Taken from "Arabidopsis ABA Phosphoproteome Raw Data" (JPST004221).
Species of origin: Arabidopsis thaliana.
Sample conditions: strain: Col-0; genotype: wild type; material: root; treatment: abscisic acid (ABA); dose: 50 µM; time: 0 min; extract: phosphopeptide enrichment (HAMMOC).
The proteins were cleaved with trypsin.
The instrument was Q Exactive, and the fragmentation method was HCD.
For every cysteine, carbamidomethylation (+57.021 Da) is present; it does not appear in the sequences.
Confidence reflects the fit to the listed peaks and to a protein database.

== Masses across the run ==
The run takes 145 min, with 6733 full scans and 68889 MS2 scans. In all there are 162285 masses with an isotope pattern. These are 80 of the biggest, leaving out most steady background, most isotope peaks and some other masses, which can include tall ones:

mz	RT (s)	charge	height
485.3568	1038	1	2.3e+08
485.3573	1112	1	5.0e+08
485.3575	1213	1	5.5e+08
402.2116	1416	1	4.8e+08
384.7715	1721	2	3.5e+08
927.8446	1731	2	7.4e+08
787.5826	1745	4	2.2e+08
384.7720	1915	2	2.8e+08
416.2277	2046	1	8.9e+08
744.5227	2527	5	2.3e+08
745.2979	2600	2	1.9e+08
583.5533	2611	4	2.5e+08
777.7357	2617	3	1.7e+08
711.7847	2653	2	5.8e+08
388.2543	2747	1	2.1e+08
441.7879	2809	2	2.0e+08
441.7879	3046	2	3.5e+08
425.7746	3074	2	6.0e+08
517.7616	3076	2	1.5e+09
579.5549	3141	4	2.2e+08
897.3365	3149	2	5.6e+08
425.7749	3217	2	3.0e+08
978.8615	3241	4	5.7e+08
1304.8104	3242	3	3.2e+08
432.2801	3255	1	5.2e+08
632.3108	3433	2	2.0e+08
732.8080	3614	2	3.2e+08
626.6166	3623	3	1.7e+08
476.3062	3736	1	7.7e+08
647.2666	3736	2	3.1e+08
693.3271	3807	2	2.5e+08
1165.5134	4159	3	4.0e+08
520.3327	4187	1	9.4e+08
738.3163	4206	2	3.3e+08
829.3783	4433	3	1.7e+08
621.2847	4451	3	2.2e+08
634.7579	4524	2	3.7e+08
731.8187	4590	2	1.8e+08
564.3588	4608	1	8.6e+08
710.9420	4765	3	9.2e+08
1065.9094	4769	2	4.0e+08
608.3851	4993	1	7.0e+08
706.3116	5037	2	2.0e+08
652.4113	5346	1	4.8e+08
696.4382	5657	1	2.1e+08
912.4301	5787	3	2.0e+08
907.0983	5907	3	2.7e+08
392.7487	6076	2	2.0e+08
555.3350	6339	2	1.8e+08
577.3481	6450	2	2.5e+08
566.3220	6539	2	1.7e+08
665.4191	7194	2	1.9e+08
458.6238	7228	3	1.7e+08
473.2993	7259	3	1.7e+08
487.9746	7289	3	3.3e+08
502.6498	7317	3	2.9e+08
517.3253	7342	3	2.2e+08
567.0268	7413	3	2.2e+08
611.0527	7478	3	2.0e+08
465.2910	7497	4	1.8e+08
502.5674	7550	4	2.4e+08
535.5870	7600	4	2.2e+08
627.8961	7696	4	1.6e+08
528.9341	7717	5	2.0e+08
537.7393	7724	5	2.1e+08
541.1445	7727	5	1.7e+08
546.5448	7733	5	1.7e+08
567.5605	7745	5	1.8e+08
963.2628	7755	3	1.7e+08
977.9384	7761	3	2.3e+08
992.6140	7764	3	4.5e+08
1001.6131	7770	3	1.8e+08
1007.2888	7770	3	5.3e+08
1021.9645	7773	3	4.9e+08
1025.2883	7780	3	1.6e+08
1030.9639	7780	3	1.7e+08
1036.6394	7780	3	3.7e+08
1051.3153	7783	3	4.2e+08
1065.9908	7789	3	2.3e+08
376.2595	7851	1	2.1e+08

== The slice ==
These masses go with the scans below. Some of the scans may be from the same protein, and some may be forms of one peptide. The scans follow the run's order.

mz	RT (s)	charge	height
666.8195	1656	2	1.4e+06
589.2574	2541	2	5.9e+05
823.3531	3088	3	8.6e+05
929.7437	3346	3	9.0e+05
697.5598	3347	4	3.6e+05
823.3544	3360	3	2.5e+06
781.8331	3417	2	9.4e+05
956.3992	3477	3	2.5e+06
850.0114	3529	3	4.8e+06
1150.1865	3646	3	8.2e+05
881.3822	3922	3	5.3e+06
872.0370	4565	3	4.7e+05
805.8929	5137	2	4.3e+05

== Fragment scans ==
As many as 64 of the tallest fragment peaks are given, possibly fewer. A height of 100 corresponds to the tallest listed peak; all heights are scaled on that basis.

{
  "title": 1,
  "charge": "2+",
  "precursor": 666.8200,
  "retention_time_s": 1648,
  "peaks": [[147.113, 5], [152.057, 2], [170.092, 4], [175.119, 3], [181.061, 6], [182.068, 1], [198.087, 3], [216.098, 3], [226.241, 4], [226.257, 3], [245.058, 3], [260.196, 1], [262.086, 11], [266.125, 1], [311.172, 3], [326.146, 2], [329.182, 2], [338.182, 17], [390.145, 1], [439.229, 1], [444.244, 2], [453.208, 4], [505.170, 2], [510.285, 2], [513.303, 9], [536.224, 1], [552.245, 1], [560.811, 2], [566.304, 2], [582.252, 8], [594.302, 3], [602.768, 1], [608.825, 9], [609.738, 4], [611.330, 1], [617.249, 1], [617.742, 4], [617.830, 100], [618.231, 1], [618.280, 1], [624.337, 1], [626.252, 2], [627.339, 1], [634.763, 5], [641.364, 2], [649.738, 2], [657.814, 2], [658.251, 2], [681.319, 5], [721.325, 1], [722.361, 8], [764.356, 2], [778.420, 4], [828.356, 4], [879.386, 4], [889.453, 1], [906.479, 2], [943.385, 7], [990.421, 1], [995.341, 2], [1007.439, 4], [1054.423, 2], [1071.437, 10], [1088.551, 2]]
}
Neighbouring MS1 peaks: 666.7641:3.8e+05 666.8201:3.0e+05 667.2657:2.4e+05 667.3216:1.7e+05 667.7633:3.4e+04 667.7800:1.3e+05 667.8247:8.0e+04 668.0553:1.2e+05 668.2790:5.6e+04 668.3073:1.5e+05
Possible identities:
1. GGTLQHQPS[+79.9663]SLK (0.50)
2. GGTLQHQPSS[+79.9663]LK (0.45)
Too few site-determining ions to place the modification firmly.
Source protein: F27J15.26 (F27K7.14, Q9M997)
Annotated peaks (first sequence):
147.11	y_1
198.09	b_3-H2O
216.10	b_3
260.20	y_2
266.13	int QH
311.17	b_4-H2O
329.18	b_4
439.23	b_5-H2O
510.29	y_9-H3PO4++
513.30	y_5-H3PO4
560.81	y_10-H3PO4++
566.30	a_6
594.30	b_6
617.83	precursor-H3PO4++
641.36	y_6-H3PO4
657.81	precursor-H2O++
721.33	y_6-H2O
722.36	b_7
778.42	y_7-H3PO4
906.48	y_8-H3PO4
1088.55	b_11-H3PO4
Likely co-fragmented peptide: NM[+15.9949]QDM[+15.9949]VEDYR/2 at m/z 666.76, with y_1 175.12, b_2 262.09, y_2 338.18, b_3 390.15, y_3 453.21, b_4 505.17, y_4 582.25, y_5 681.32, y_6 828.36, y_7 943.39, b_8 995.34, y_8 1071.44

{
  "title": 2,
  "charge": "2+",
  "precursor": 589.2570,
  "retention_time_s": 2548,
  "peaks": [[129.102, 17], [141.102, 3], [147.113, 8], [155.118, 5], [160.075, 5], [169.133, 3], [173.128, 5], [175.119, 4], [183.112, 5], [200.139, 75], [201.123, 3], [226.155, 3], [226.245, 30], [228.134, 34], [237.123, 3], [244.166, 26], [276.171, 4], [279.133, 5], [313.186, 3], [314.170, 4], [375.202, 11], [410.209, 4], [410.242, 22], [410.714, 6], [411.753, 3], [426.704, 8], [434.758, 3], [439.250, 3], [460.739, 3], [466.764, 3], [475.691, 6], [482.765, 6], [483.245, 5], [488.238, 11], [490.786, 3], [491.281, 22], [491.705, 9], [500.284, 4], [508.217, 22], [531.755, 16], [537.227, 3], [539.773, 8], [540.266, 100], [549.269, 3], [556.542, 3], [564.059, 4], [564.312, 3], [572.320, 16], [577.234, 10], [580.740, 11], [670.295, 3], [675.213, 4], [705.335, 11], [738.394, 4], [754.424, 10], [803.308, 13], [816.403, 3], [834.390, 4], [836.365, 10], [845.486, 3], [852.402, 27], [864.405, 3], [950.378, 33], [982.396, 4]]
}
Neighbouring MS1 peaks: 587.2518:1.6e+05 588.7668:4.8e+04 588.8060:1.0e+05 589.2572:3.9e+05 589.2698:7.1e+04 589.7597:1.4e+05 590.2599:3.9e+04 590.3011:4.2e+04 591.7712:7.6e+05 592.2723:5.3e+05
Possible identities:
1. NLFKS[+79.9663]PS[+79.9663]PK (0.99)
Source protein: F27J15.26 (F27K7.14, Q9M997)
Annotated peaks:
129.10	y_1-H2O
147.11	y_1
200.14	a_2
226.16	y_2-H2O
228.13	b_2
244.17	y_2
276.17	int FK
313.19	y_3-H3PO4
375.20	b_3
410.24	y_4-H3PO4
426.70	y_7-H3PO4++
475.69	y_7++
483.25	y_8-H3PO4++
508.22	y_4
540.27	precursor-H3PO4++
572.32	b_5-H3PO4
577.23	y_5-H3PO4
580.74	precursor-NH3++
670.30	b_5
675.21	y_5
705.34	y_6-H3PO4
803.31	y_6
836.37	b_7-H3PO4
852.40	y_7-H3PO4
950.38	y_7

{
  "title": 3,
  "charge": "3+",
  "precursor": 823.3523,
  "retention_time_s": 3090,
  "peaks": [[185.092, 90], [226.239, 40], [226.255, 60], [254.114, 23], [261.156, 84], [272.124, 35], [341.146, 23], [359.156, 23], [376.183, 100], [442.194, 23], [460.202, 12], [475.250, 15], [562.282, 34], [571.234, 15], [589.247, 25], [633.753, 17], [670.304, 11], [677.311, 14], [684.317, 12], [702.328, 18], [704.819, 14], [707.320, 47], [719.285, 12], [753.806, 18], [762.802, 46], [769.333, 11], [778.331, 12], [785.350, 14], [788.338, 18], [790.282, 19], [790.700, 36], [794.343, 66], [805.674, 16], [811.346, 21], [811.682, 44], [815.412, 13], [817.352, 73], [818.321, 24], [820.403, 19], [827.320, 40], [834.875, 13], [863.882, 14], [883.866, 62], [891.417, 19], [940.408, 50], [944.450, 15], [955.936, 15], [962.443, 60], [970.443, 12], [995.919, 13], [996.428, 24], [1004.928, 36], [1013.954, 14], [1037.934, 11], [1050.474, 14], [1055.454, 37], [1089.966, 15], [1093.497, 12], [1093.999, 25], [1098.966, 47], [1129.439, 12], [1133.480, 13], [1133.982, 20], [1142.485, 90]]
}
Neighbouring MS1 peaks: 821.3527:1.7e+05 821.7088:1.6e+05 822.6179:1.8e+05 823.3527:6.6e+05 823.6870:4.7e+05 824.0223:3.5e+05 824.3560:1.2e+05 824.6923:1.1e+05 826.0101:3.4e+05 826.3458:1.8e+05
Possible identities:
1. SPSSTELLESGNHS[+79.9663]PTSDSVDGGK (0.99)
Source protein: apyrase (AT9943_LOCUS19465, A0A7G2FAL3)
Annotated peaks:
185.09	b_2
254.11	b_3-H2O
261.16	y_3
272.12	b_3
341.15	b_4-H2O
359.16	b_4
376.18	y_4
442.19	b_5-H2O
460.20	b_5
475.25	y_5
562.28	y_6
571.23	b_6-H2O
589.25	b_6
633.75	y_12++
670.30	b_13++
677.31	y_7
684.32	b_7-H2O
702.33	b_7
704.82	b_14-H3PO4++
719.29	y_14++
753.81	b_14++
762.80	y_15++
778.33	y_16-H3PO4++
790.70	precursor-H3PO4+++
794.34	y_23+++
815.41	b_8
817.35	precursor-H2O+++
818.32	y_16-H2O++
827.32	y_16++
834.88	y_17-H3PO4++
883.87	y_17++
891.42	y_18-H3PO4++
940.41	y_18++
944.45	b_9
955.94	y_19-H3PO4++
962.44	y_10
995.92	y_19-H2O++
996.43	y_19-H2O++ 13C
1004.93	y_19++
1037.93	b_20-H2O++
1055.45	y_20++
1089.97	y_21-H2O++
1093.50	y_22-H3PO4++
1094.00	y_22-H3PO4++ 13C
1098.97	y_21++
1129.44	y_11
1133.48	y_22-H2O++
1133.98	y_22-H2O++ 13C
1142.49	y_22++

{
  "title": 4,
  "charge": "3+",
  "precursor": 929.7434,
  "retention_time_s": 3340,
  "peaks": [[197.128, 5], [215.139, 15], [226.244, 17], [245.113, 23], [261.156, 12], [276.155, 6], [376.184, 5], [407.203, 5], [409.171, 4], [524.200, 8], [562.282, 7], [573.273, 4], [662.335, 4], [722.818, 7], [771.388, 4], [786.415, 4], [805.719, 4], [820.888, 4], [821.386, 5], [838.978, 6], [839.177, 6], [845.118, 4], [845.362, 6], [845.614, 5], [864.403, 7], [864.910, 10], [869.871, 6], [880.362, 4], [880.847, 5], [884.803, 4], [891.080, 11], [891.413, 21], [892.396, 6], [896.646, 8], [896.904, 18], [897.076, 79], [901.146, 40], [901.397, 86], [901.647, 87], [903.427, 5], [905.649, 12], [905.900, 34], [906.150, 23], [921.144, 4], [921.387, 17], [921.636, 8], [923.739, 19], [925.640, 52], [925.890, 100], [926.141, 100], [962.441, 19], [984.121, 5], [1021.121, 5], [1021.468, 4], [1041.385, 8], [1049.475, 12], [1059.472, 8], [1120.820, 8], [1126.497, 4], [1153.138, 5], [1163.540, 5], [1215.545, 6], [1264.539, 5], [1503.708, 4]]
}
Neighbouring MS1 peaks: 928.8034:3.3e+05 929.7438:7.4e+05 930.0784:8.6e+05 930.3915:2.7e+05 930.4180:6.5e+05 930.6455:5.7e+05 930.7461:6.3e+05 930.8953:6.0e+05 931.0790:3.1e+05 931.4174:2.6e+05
Possible identities:
1. YRSPS[+79.9663]STELLESGNHSPTSDSVDGGK (0.40)
2. YRSPSS[+79.9663]TELLESGNHSPTSDSVDGGK (0.20)
3. YRSPSST[+79.9663]ELLESGNHSPTSDSVDGGK (0.10)
4. YRSPSSTELLES[+79.9663]GNHSPTSDSVDGGK (0.10)
Too few site-determining ions to place the modification firmly.
Source protein: apyrase (AT9943_LOCUS19465, A0A7G2FAL3), if the peptide is right
Annotated peaks (first sequence):
261.16	y_3
376.18	y_4
407.20	b_3
562.28	y_6
573.27	b_5-H3PO4
722.82	y_15++
820.89	b_15-H3PO4++
821.39	b_15-H3PO4++ 13C
864.40	b_16-H3PO4++
864.91	b_16-H3PO4++ 13C
869.87	b_15++
891.41	y_18-H2O++
897.08	precursor-H3PO4+++
923.74	precursor-H2O+++
962.44	y_10
1049.48	y_11
1503.71	b_14-H3PO4

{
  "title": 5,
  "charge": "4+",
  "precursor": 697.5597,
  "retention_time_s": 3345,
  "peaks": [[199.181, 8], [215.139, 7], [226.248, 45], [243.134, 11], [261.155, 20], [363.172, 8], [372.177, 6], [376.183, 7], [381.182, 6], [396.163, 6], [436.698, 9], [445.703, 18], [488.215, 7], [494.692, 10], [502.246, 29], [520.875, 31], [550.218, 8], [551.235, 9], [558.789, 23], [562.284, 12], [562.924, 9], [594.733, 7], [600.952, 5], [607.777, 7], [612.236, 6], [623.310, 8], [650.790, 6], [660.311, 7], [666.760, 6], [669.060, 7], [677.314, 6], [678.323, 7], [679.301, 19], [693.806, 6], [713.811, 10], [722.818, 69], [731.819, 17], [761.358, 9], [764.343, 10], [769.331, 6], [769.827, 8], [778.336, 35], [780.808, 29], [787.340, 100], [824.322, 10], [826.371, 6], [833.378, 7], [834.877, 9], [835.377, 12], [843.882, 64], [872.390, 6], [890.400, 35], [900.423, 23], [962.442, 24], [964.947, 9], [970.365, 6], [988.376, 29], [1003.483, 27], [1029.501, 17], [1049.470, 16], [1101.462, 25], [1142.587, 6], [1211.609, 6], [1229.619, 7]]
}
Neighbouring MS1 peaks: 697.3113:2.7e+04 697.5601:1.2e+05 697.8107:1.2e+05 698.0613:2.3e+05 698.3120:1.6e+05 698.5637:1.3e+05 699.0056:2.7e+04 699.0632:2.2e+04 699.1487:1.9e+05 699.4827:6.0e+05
Against scan 3, the neutral mass is about 319.17 Da heavier. Recurring here: scan 3's y_3, y_4, y_6, y_7 and y_10.
Possible identities:
1. YRS[+79.9663]PSSTELLESGNHSPTSDSVDGGK (0.55)
2. YRSPS[+79.9663]STELLESGNHSPTSDSVDGGK (0.25)
3. YRSPSS[+79.9663]TELLESGNHSPTSDSVDGGK (0.15)
Too few site-determining ions to place the modification firmly.
Source protein: apyrase (AT9943_LOCUS19465, A0A7G2FAL3)
Annotated peaks (first sequence):
215.14	int EL-CO
243.13	int EL
261.16	y_3
376.18	y_4
381.18	b_7-H3PO4++
396.16	int SGNH
445.70	b_8-H3PO4++
494.69	b_8++
502.25	b_9-H3PO4++
551.24	b_9++
558.79	b_10-H3PO4++
562.28	y_6
562.92	y_17+++
607.78	b_10++
623.31	b_11-H3PO4++
650.79	y_13++
660.31	b_6-H3PO4
677.31	y_7
679.30	y_14++
713.81	y_15-H2O++
722.82	y_15++
761.36	b_7-H3PO4
764.34	y_8
778.34	y_16-H2O++
787.34	y_16++
834.88	y_17-H2O++
835.38	y_17-H2O++ 13C
843.88	y_17++
890.40	b_8-H3PO4
900.42	y_18++
962.44	y_10
964.95	y_19++
970.37	b_8-H2O
988.38	b_8
1003.48	b_9-H3PO4
1049.47	y_11
1101.46	b_9

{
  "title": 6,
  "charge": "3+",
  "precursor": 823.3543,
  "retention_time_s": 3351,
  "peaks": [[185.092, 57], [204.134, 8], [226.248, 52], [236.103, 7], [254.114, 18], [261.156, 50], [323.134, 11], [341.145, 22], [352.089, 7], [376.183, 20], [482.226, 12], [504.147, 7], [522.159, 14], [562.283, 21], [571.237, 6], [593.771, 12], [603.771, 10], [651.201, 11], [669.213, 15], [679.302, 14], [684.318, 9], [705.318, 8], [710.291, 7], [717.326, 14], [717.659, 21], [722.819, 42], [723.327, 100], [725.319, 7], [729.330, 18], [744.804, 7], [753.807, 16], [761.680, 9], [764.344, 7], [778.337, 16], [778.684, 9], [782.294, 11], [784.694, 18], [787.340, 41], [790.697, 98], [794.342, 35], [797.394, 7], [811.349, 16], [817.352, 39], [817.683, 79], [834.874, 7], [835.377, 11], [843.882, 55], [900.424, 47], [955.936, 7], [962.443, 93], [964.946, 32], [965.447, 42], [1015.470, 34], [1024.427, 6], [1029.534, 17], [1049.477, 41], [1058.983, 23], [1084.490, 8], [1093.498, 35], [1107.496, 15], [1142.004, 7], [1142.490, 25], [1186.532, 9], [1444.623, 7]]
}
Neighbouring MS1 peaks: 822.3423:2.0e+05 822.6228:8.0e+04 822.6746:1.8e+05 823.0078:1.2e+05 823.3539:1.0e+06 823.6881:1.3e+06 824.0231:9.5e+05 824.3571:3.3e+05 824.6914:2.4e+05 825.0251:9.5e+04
Same precursor as scan 3, but 4 min later. A modification may sit on another residue here, which would move the fragments between the two sites. Shared peaks include that scan's b_2, b_14++, y_3, y_4, y_6, y_10, y_22++ and y_23+++.
Possible identities:
1. SPS[+79.9663]STELLESGNHSPTSDSVDGGK (0.95)
Source protein: apyrase (AT9943_LOCUS19465, A0A7G2FAL3)
Annotated peaks:
185.09	b_2
204.13	y_2
254.11	b_3-H3PO4
261.16	y_3
341.15	b_4-H3PO4
352.09	b_3
376.18	y_4
522.16	b_5-H2O
562.28	y_6
571.24	b_6-H3PO4
593.77	y_12++
651.20	b_6-H2O
669.21	b_6
679.30	y_14++
684.32	b_7-H3PO4
710.29	b_13++
722.82	y_15++
744.80	b_14-H2O++
753.81	b_14++
764.34	y_8
778.34	y_16-H2O++
782.29	b_7
787.34	y_16++
790.70	precursor-H3PO4+++
794.34	y_23+++
817.35	precursor-H2O+++
817.68	precursor-NH3+++
834.87	y_17-H2O++
835.38	y_17-H2O++ 13C
843.88	y_17++
900.42	y_18++
955.94	y_19-H2O++
962.44	y_10
964.95	y_19++
965.45	y_19++ 13C
1015.47	y_20++
1024.43	b_9
1049.48	y_11
1058.98	y_21++
1093.50	y_22-H3PO4++
1142.49	y_22++
1186.53	y_12
1444.62	y_15

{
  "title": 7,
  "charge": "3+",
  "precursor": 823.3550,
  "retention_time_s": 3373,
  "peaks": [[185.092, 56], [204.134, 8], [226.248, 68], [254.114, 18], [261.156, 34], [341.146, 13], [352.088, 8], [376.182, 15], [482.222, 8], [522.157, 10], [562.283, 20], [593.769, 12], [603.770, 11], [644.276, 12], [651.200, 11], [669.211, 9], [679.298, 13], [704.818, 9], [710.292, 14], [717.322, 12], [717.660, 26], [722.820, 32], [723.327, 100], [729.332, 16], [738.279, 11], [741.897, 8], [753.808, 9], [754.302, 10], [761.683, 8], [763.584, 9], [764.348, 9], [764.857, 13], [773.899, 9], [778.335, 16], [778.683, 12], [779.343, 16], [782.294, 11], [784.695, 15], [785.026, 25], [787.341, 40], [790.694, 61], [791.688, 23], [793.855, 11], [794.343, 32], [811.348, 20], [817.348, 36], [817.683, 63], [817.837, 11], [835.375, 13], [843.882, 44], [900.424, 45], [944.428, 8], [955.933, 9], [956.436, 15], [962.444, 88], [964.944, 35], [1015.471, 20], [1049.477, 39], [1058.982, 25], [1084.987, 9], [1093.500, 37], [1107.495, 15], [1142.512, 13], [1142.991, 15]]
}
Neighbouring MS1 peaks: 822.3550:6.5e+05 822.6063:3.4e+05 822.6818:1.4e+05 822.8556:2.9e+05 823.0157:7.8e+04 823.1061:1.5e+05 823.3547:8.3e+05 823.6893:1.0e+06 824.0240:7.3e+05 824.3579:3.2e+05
The same precursor as scan 6 and at about the same time. Recurring here: scan 6's y_15++, y_16++, y_17++, y_18++, y_19++, y_20++, y_21++ and y_23+++.
Possible identities:
1. SPS[+79.9663]STELLESGNHSPTSDSVDGGK (0.85)
2. SPSS[+79.9663]TELLESGNHSPTSDSVDGGK (0.05)
3. S[+79.9663]PSSTELLESGNHSPTSDSVDGGK (0.05)
Too few site-determining ions to place the modification firmly.
Source protein: apyrase (AT9943_LOCUS19465, A0A7G2FAL3)
Annotated peaks (first sequence):
185.09	b_2
204.13	y_2
254.11	b_3-H3PO4
261.16	y_3
341.15	b_4-H3PO4
352.09	b_3
376.18	y_4
522.16	b_5-H2O
562.28	y_6
593.77	y_12++
651.20	b_6-H2O
669.21	b_6
679.30	y_14++
704.82	b_14-H3PO4++
710.29	b_13++
722.82	y_15++
753.81	b_14++
754.30	a_7
764.35	y_8
778.34	y_16-H2O++
782.29	b_7
787.34	y_16++
790.69	precursor-H3PO4+++
794.34	y_23+++
817.35	precursor-H2O+++
817.68	precursor-NH3+++
835.38	y_17-NH3++
843.88	y_17++
900.42	y_18++
944.43	y_10-H2O
955.93	y_19-H2O++
956.44	y_19-NH3++
962.44	y_10
964.94	y_19++
1015.47	y_20++
1049.48	y_11
1058.98	y_21++
1093.50	y_22-H3PO4++

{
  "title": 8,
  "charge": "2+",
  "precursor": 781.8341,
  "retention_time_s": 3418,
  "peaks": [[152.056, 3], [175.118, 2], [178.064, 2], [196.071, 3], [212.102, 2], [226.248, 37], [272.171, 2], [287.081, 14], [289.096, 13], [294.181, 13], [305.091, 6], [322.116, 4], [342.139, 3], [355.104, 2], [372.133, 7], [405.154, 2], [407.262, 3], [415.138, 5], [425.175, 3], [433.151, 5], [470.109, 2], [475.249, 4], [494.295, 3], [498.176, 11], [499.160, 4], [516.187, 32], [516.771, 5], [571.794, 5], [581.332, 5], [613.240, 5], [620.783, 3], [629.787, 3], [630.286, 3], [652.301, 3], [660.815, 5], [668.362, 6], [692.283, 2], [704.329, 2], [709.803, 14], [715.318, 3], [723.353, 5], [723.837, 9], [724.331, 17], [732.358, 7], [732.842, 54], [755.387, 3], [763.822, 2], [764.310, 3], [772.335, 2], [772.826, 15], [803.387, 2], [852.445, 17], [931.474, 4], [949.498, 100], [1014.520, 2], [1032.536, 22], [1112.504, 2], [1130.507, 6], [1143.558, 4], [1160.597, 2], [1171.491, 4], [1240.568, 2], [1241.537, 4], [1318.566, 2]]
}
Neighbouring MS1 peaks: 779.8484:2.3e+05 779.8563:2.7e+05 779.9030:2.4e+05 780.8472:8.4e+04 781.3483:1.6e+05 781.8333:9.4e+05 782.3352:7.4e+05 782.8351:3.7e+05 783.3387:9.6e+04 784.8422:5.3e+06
Possible identities:
1. GSCQT[+79.9663]PPSSSSLFK (0.99)
Source protein: F27J15.26 (F27K7.14, Q9M997)
Annotated peaks:
287.08	b_3-H2O
289.10	int CQ
294.18	y_2
305.09	b_3
405.15	a_4
407.26	y_3
415.14	b_4-H2O
433.15	b_4
470.11	int CQT[+79.9663]
475.25	y_9++
494.30	y_4
516.19	b_5-H3PO4
516.77	y_10-H3PO4++
581.33	y_5
613.24	b_6-H3PO4
620.78	y_11-H2O++
629.79	y_11++
630.29	y_11++ 13C
660.82	y_12-H3PO4++
668.36	y_6
704.33	y_13-H3PO4++
709.80	y_12++
732.84	precursor-H3PO4++
755.39	y_7
772.83	precursor-H2O++
852.45	y_8
931.47	y_9-H2O
949.50	y_9
1032.54	y_10-H3PO4
1112.50	y_10-H2O
1130.51	y_10
1160.60	y_11-H3PO4
1171.49	b_12-H3PO4
1240.57	y_11-H2O
1241.54	y_11-NH3
1318.57	b_13-H3PO4

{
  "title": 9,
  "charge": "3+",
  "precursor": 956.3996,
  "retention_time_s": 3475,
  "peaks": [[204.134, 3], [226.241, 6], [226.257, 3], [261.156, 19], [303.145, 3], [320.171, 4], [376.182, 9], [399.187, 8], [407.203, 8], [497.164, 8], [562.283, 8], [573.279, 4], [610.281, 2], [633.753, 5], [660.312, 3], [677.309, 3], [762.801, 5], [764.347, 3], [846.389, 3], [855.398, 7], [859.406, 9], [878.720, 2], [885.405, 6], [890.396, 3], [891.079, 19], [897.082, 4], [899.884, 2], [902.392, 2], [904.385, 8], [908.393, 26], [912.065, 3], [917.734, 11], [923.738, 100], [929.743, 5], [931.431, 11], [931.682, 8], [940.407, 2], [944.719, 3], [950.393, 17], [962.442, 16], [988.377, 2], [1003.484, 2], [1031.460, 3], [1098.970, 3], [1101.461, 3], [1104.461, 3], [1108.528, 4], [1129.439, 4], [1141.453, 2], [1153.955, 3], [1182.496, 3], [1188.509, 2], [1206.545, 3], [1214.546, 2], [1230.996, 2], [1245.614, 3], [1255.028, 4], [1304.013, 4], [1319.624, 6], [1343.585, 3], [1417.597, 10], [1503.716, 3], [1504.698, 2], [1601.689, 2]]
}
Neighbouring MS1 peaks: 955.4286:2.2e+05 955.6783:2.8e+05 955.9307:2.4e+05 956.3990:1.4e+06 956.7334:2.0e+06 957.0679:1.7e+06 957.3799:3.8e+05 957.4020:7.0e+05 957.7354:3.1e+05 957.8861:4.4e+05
Relative to scan 7, the neutral mass is about 399.13 Da heavier. Shared peaks include scan 7's y_2, y_3, y_4, y_6, y_8 and y_10.
Possible identities:
1. YRSPS[+79.9663]STELLESGNHS[+79.9663]PTSDSVDGGK (0.70)
2. YRSPSS[+79.9663]TELLESGNHS[+79.9663]PTSDSVDGGK (0.15)
3. YRS[+79.9663]PSSTELLESGNHS[+79.9663]PTSDSVDGGK (0.10)
Too few site-determining ions to place the modification firmly.
Source protein: apyrase (AT9943_LOCUS19465, A0A7G2FAL3)
Annotated peaks (first sequence):
204.13	y_2
261.16	y_3
303.15	b_2-NH3
320.17	b_2
376.18	y_4
407.20	b_3
562.28	y_6
573.28	b_5-H3PO4
633.75	y_12++
660.31	b_6-H3PO4
677.31	y_7
762.80	y_15++
764.35	y_8
890.40	b_8-H3PO4
904.39	b_16-H3PO4++
923.74	precursor-H3PO4+++
940.41	y_18++
950.39	precursor-H2O+++
962.44	y_10
988.38	b_8
1003.48	b_9-H3PO4
1031.46	y_11-H3PO4
1098.97	y_21++
1101.46	b_9
1104.46	b_20-H3PO4++
1129.44	y_11
1214.55	b_10
1231.00	y_23++
1245.61	b_11-H3PO4
1255.03	b_23-H3PO4++
1304.01	b_23++
1343.59	b_11
1503.72	b_14-H3PO4
1601.69	b_14

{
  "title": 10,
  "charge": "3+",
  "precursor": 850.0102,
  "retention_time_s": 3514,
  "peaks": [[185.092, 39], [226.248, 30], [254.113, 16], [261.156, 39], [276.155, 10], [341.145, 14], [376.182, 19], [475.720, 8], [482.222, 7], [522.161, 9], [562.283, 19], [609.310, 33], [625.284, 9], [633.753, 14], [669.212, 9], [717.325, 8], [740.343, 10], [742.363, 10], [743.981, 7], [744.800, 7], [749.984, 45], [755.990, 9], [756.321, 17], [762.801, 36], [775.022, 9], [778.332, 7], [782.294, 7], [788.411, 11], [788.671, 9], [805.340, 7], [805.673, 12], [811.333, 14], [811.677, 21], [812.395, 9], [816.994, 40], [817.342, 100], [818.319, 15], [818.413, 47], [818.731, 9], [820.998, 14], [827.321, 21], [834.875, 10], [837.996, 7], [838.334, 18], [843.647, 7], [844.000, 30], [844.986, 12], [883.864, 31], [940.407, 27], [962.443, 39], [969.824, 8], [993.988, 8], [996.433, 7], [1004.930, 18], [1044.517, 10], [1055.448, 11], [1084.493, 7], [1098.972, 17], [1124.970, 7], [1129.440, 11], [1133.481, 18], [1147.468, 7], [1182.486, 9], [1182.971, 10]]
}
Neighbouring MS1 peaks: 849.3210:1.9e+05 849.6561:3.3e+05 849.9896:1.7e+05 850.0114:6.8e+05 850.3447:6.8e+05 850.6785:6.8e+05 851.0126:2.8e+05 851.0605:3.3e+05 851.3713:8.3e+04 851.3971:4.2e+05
Against scan 7, the neutral mass is about 79.97 Da heavier. Recurring here: scan 7's b_2, b_6, b_7, y_3, y_4, y_6 and y_10. Moved by the same mass, divided by the ion's charge: that scan's y_11 to 1129.44, y_12++ to 633.75, y_15++ to 762.80, y_16++ to 827.32, y_17++ to 883.86.
Possible identities:
1. SPS[+79.9663]STELLESGNHS[+79.9663]PTSDSVDGGK (0.80)
2. SPSS[+79.9663]TELLESGNHS[+79.9663]PTSDSVDGGK (0.10)
Too few site-determining ions to place the modification firmly.
Source protein: apyrase (AT9943_LOCUS19465, A0A7G2FAL3)
Annotated peaks (first sequence):
185.09	b_2
254.11	b_3-H3PO4
261.16	y_3
341.15	b_4-H3PO4
376.18	y_4
522.16	b_5-H2O
562.28	y_6
633.75	y_12++
669.21	b_6
744.80	b_14-H3PO4++
762.80	y_15++
778.33	y_16-H3PO4++
782.29	b_7
817.34	precursor-H3PO4+++
818.32	y_16-H2O++
821.00	y_23+++
827.32	y_16++
834.88	y_17-H3PO4++
844.00	precursor-H2O+++
883.86	y_17++
940.41	y_18++
962.44	y_10
1004.93	y_19++
1055.45	y_20++
1098.97	y_21++
1129.44	y_11
1133.48	y_22-H3PO4++

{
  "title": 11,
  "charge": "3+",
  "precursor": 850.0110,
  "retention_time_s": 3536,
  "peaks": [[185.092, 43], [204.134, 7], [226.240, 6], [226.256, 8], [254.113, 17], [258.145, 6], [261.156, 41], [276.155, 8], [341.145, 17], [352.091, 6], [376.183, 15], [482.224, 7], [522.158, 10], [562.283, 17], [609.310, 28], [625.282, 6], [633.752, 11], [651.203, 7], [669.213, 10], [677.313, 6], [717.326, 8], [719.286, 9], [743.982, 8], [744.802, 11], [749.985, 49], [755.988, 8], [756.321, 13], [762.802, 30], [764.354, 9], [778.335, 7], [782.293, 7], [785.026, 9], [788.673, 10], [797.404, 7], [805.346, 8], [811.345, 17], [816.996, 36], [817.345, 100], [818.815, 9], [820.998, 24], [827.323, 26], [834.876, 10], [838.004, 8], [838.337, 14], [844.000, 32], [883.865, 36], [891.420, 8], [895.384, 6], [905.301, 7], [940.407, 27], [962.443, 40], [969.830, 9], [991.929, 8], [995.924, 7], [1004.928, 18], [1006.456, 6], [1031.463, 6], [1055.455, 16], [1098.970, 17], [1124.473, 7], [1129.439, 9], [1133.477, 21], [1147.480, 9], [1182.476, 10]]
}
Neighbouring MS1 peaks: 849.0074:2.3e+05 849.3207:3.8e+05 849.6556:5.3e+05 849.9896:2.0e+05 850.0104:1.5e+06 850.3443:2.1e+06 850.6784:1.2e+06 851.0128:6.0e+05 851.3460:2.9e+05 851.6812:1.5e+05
Relative to scan 7, this peptide measures about 79.97 Da heavier. The peaks in common include scan 7's b_3, b_6, b_7, y_2, y_3, y_4, y_6 and y_10. Moved by the same mass, divided by the ion's charge: that scan's y_11 to 1129.44, y_12++ to 633.75, y_14++ to 719.29, y_15++ to 762.80, y_16++ to 827.32.
Possible identities:
1. SPS[+79.9663]STELLESGNHS[+79.9663]PTSDSVDGGK (0.90)
Source protein: apyrase (AT9943_LOCUS19465, A0A7G2FAL3)
Annotated peaks:
185.09	b_2
204.13	y_2
254.11	b_3-H3PO4
261.16	y_3
341.15	b_4-H3PO4
352.09	b_3
376.18	y_4
522.16	b_5-H2O
562.28	y_6
633.75	y_12++
651.20	b_6-H2O
669.21	b_6
677.31	y_7
719.29	y_14++
744.80	b_14-H3PO4++
762.80	y_15++
778.34	y_16-H3PO4++
782.29	b_7
797.40	b_8-H3PO4
817.35	precursor-H3PO4+++
818.82	y_16-NH3++
821.00	y_23+++
827.32	y_16++
834.88	y_17-H3PO4++
844.00	precursor-H2O+++
883.87	y_17++
891.42	y_18-H3PO4++
895.38	b_8
940.41	y_18++
962.44	y_10
995.92	y_19-H2O++
1004.93	y_19++
1006.46	y_20-H3PO4++
1031.46	y_11-H3PO4
1055.46	y_20++
1098.97	y_21++
1129.44	y_11
1133.48	y_22-H3PO4++
1182.48	y_22++

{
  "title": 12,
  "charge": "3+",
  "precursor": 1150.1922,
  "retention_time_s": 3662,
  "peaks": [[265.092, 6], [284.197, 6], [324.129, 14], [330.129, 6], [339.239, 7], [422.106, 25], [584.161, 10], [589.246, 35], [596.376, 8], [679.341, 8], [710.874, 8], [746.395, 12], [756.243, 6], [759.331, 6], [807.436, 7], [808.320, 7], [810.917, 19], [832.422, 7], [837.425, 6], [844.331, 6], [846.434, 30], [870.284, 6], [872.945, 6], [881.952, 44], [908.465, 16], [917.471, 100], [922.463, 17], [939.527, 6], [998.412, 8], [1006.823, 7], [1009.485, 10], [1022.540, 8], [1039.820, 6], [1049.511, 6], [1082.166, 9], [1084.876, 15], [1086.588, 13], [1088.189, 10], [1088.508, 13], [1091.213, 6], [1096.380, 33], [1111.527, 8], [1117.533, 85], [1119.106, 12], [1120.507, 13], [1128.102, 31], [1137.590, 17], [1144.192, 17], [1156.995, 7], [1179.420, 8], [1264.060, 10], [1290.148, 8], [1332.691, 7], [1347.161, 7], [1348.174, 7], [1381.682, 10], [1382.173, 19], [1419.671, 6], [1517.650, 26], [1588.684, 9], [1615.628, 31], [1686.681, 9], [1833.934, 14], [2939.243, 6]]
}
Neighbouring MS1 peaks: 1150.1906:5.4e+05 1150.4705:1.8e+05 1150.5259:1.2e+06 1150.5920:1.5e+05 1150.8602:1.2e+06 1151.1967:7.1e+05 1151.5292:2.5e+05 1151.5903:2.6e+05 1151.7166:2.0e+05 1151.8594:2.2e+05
Possible identities:
1. AVIEEHKDSKPSVAEAAAPLKT[+79.9663]PENS[+79.9663]PSAEDA (0.99)
Source protein: Nuclear pore complex protein NUP50B (NUP50B, Q9LW88)
Annotated peaks:
284.20	b_3
339.24	int PLK
589.25	y_6
679.34	b_6
710.87	b_13++
746.40	b_14++
756.24	y_7
759.33	y_14-H3PO4++
807.44	b_7
808.32	y_14++
810.92	b_15++
837.43	b_16-H2O++
846.43	b_16++
870.28	y_8
872.95	b_17-H2O++
881.95	b_17++
908.47	b_18-H2O++
917.47	b_18++
922.46	b_8
998.41	y_10-H3PO4
1022.54	b_20++
1086.59	b_21++
1096.38	y_10
1117.53	precursor-H3PO4+++
1128.10	b_22-H3PO4++
1137.59	b_10
1144.19	precursor-H2O+++
1179.42	y_11-H3PO4
1264.06	y_24++
1290.15	b_24++
1347.16	b_25++
1381.68	b_26-H3PO4++
1382.17	b_26-H3PO4++ 13C
1517.65	y_14-H3PO4
1588.68	y_15-H3PO4
1615.63	y_14
1686.68	y_15
1833.93	b_18

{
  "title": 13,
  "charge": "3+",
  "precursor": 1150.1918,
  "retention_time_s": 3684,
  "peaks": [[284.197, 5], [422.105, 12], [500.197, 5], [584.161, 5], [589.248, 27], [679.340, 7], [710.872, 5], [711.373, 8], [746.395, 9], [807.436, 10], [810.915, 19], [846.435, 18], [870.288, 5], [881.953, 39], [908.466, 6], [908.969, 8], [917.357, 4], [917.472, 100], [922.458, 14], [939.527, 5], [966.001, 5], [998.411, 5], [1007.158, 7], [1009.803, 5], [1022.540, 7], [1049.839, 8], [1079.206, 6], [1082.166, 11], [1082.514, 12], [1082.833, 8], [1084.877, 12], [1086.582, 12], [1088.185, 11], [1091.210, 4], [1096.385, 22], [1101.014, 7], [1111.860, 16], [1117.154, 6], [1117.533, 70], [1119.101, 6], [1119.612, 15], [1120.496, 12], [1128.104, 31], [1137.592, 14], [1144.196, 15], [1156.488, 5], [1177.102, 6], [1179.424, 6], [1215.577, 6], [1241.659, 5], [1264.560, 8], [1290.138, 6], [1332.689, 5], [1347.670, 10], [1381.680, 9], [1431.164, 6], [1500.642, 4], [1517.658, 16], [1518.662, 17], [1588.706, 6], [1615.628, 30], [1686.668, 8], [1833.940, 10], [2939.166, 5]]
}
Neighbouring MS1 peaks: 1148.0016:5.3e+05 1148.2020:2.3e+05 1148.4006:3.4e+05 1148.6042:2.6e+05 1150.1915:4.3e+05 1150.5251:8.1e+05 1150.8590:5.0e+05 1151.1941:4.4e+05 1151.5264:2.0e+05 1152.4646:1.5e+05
Same precursor as scan 12 and at about the same time. Recurring here: scan 12's b_20++, b_21++, b_24++, y_6, y_8, y_10, y_14 and y_15.
Possible identities:
1. AVIEEHKDSKPSVAEAAAPLKT[+79.9663]PENS[+79.9663]PSAEDA (0.99)
Source protein: Nuclear pore complex protein NUP50B (NUP50B, Q9LW88)
Annotated peaks:
284.20	b_3
500.20	int PSAED
589.25	y_6
679.34	b_6
710.87	b_13++
711.37	b_13++ 13C
746.40	b_14++
807.44	b_7
810.92	b_15++
846.44	b_16++
870.29	y_8
881.95	b_17++
908.47	b_18-H2O++
908.97	b_18-NH3++
917.47	b_18++
922.46	b_8
966.00	b_19++
998.41	y_10-H3PO4
1022.54	b_20++
1086.58	b_21++
1096.39	y_10
1117.53	precursor-H3PO4+++
1128.10	b_22-H3PO4++
1137.59	b_10
1144.20	precursor-H2O+++
1156.49	y_22++
1177.10	b_22++
1179.42	y_11-H3PO4
1290.14	b_24++
1381.68	b_26-H3PO4++
1517.66	y_14-H3PO4
1518.66	y_28++
1588.71	y_15-H3PO4
1615.63	y_14
1686.67	y_15
1833.94	b_18

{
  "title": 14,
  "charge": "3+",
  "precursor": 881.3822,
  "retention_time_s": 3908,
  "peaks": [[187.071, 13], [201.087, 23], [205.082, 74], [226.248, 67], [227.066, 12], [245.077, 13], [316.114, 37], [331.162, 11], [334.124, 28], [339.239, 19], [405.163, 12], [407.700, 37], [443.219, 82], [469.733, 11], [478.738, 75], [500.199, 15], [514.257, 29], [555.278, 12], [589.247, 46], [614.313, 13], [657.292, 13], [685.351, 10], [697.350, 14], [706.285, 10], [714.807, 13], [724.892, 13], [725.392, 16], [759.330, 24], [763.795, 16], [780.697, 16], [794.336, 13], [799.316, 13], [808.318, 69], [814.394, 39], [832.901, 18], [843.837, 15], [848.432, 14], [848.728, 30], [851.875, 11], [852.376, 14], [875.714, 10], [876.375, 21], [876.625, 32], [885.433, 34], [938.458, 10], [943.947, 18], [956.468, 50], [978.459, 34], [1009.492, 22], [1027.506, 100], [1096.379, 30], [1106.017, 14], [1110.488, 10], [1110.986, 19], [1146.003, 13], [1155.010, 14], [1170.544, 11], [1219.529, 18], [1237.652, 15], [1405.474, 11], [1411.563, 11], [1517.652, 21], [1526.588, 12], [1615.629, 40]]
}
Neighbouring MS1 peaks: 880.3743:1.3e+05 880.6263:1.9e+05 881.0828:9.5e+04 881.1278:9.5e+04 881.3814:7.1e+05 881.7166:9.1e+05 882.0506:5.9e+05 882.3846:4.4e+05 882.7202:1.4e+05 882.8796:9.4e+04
Relative to scan 13, the neutral mass is about 806.43 Da lighter. The peaks in common include that scan's y_6, y_10 and y_14. Moved by the same mass, divided by the ion's charge: that scan's b_10 to 331.16 (b_3 here), b_15++ to 407.70 (b_8++ here), b_16++ to 443.22 (b_9++ here), b_17++ to 478.74 (b_10++ here), b_18 to 1027.51 (b_11 here).
Possible identities:
1. DSKPSVAEAAAPLKT[+79.9663]PENS[+79.9663]PSAEDA (0.99)
Source protein: Nuclear pore complex protein NUP50B (NUP50B, Q9LW88)
Annotated peaks:
187.07	y_2-H2O
201.09	int AE
205.08	y_2
227.07	int ED-H2O
245.08	int ED
316.11	y_3-H2O
331.16	b_3
334.12	y_3
339.24	int PLK
405.16	y_4
407.70	b_8++
443.22	b_9++
469.73	b_10-H2O++
478.74	b_10++
500.20	int PSAED
514.26	b_11++
555.28	int PSVAEA
589.25	y_6
614.31	b_6
685.35	b_7
724.89	b_15-H3PO4++
725.39	b_15-H3PO4++ 13C
759.33	y_14-H3PO4++
799.32	y_14-H2O++
808.32	y_14++
814.39	b_8
843.84	y_15++
848.73	precursor-H3PO4+++
875.71	precursor-NH3+++
885.43	b_9
938.46	b_10-H2O
943.95	b_18++
956.47	b_10
978.46	b_19-H3PO4++
1009.49	b_11-H2O
1027.51	b_11
1096.38	y_10
1106.02	b_22-H3PO4++
1110.49	b_21-H2O++
1110.99	b_21-NH3++
1146.00	b_22-H2O++
1155.01	b_22++
1170.54	b_23-H3PO4++
1219.53	b_23++
1237.65	b_13
1517.65	y_14-H3PO4
1615.63	y_14

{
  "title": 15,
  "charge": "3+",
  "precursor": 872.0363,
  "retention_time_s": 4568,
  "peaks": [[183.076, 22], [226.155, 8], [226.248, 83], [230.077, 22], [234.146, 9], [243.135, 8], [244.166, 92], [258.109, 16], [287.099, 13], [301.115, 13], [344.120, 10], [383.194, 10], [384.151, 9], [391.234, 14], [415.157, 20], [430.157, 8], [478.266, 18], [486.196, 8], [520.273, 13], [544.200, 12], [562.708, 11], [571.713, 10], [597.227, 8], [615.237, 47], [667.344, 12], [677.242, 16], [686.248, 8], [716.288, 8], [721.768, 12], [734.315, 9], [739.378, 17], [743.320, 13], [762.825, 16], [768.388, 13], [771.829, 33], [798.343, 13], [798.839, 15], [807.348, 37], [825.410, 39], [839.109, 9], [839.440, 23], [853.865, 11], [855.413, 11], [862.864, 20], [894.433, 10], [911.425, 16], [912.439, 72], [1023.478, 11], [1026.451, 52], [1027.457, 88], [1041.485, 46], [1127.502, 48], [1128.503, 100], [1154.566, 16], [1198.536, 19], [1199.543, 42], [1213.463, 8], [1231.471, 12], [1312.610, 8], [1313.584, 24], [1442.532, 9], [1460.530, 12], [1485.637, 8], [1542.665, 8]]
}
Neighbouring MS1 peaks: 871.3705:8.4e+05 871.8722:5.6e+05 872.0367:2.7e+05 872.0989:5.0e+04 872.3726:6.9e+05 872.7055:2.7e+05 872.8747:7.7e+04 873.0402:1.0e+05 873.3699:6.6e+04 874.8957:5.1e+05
Possible identities:
1. DNPGLDDDDEDTSALESGTFNTASK (0.90)
Source protein: Nuclear pore complex protein NUP50B (NUP50B, Q9LW88)
Annotated peaks:
230.08	b_2
234.15	y_2
383.19	int PGLD
384.15	b_4
520.27	y_5
667.34	y_6
768.39	y_7
825.41	y_8
894.43	y_9-H2O
912.44	y_9
1023.48	y_10-H2O
1041.49	y_10
1154.57	y_11
1460.53	b_14

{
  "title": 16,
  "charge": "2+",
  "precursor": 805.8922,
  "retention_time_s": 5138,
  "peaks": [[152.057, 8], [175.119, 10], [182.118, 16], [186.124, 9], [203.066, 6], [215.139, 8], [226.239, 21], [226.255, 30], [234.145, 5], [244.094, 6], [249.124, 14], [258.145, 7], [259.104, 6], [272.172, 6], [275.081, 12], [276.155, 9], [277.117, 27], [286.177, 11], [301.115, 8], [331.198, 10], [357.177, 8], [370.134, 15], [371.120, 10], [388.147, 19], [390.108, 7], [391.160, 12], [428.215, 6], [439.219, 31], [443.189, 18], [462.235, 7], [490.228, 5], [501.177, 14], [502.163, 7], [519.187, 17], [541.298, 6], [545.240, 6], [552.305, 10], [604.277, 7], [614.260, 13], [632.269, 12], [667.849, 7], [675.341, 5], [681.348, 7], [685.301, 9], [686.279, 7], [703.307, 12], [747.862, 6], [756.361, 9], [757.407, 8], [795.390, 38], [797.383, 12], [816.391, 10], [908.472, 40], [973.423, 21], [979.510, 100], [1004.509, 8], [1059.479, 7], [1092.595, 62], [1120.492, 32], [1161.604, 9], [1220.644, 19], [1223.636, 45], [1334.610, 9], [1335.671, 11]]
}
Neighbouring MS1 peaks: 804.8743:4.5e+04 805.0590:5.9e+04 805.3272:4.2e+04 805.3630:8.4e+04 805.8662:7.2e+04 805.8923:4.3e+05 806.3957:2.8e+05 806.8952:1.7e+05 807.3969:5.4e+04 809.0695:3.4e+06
Possible identities: no peptide assigned

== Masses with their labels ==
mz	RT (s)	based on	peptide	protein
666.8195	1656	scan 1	GGTLQHQPS[+79.9663]SLK (site uncertain)	F27K7.14
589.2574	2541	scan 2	NLFKS[+79.9663]PS[+79.9663]PK	F27K7.14
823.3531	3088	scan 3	SPSSTELLESGNHS[+79.9663]PTSDSVDGGK	apyrase (A0A7G2FAL3)
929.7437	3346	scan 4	YRSPS[+79.9663]STELLESGNHSPTSDSVDGGK (only a guess)	apyrase (A0A7G2FAL3), if the peptide is right
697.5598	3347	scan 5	YRS[+79.9663]PSSTELLESGNHSPTSDSVDGGK (site uncertain)	apyrase (A0A7G2FAL3)
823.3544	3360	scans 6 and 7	SPS[+79.9663]STELLESGNHSPTSDSVDGGK	apyrase (A0A7G2FAL3)
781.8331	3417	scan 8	GSCQT[+79.9663]PPSSSSLFK	F27K7.14
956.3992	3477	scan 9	YRSPS[+79.9663]STELLESGNHS[+79.9663]PTSDSVDGGK (site uncertain)	apyrase (A0A7G2FAL3)
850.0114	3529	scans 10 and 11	SPS[+79.9663]STELLESGNHS[+79.9663]PTSDSVDGGK	apyrase (A0A7G2FAL3)
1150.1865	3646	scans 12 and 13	AVIEEHKDSKPSVAEAAAPLKT[+79.9663]PENS[+79.9663]PSAEDA	NUP50B
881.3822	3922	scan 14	DSKPSVAEAAAPLKT[+79.9663]PENS[+79.9663]PSAEDA	NUP50B
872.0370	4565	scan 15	DNPGLDDDDEDTSALESGTFNTASK	NUP50B
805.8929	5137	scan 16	unknown	-

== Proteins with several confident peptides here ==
- Scans 1, 2 and 8: 3 peptides of F27J15.26 (F27K7.14, Q9M997). These scans cover residues 394-405, 567-580 and 590-598 of its 608 residues.
- Scans 3, 5, 6, 7, 9, 10 and 11: 2 peptides of apyrase (AT9943_LOCUS19465, A0A7G2FAL3). These scans cover residues 140-165 of its 637 residues. Scan 4 may belong here too.
- Scans 12, 13, 14 and 15: 3 peptides of Nuclear pore complex protein NUP50B (NUP50B, Q9LW88). These scans cover residues 23-47 and 434-465 of its 465 residues.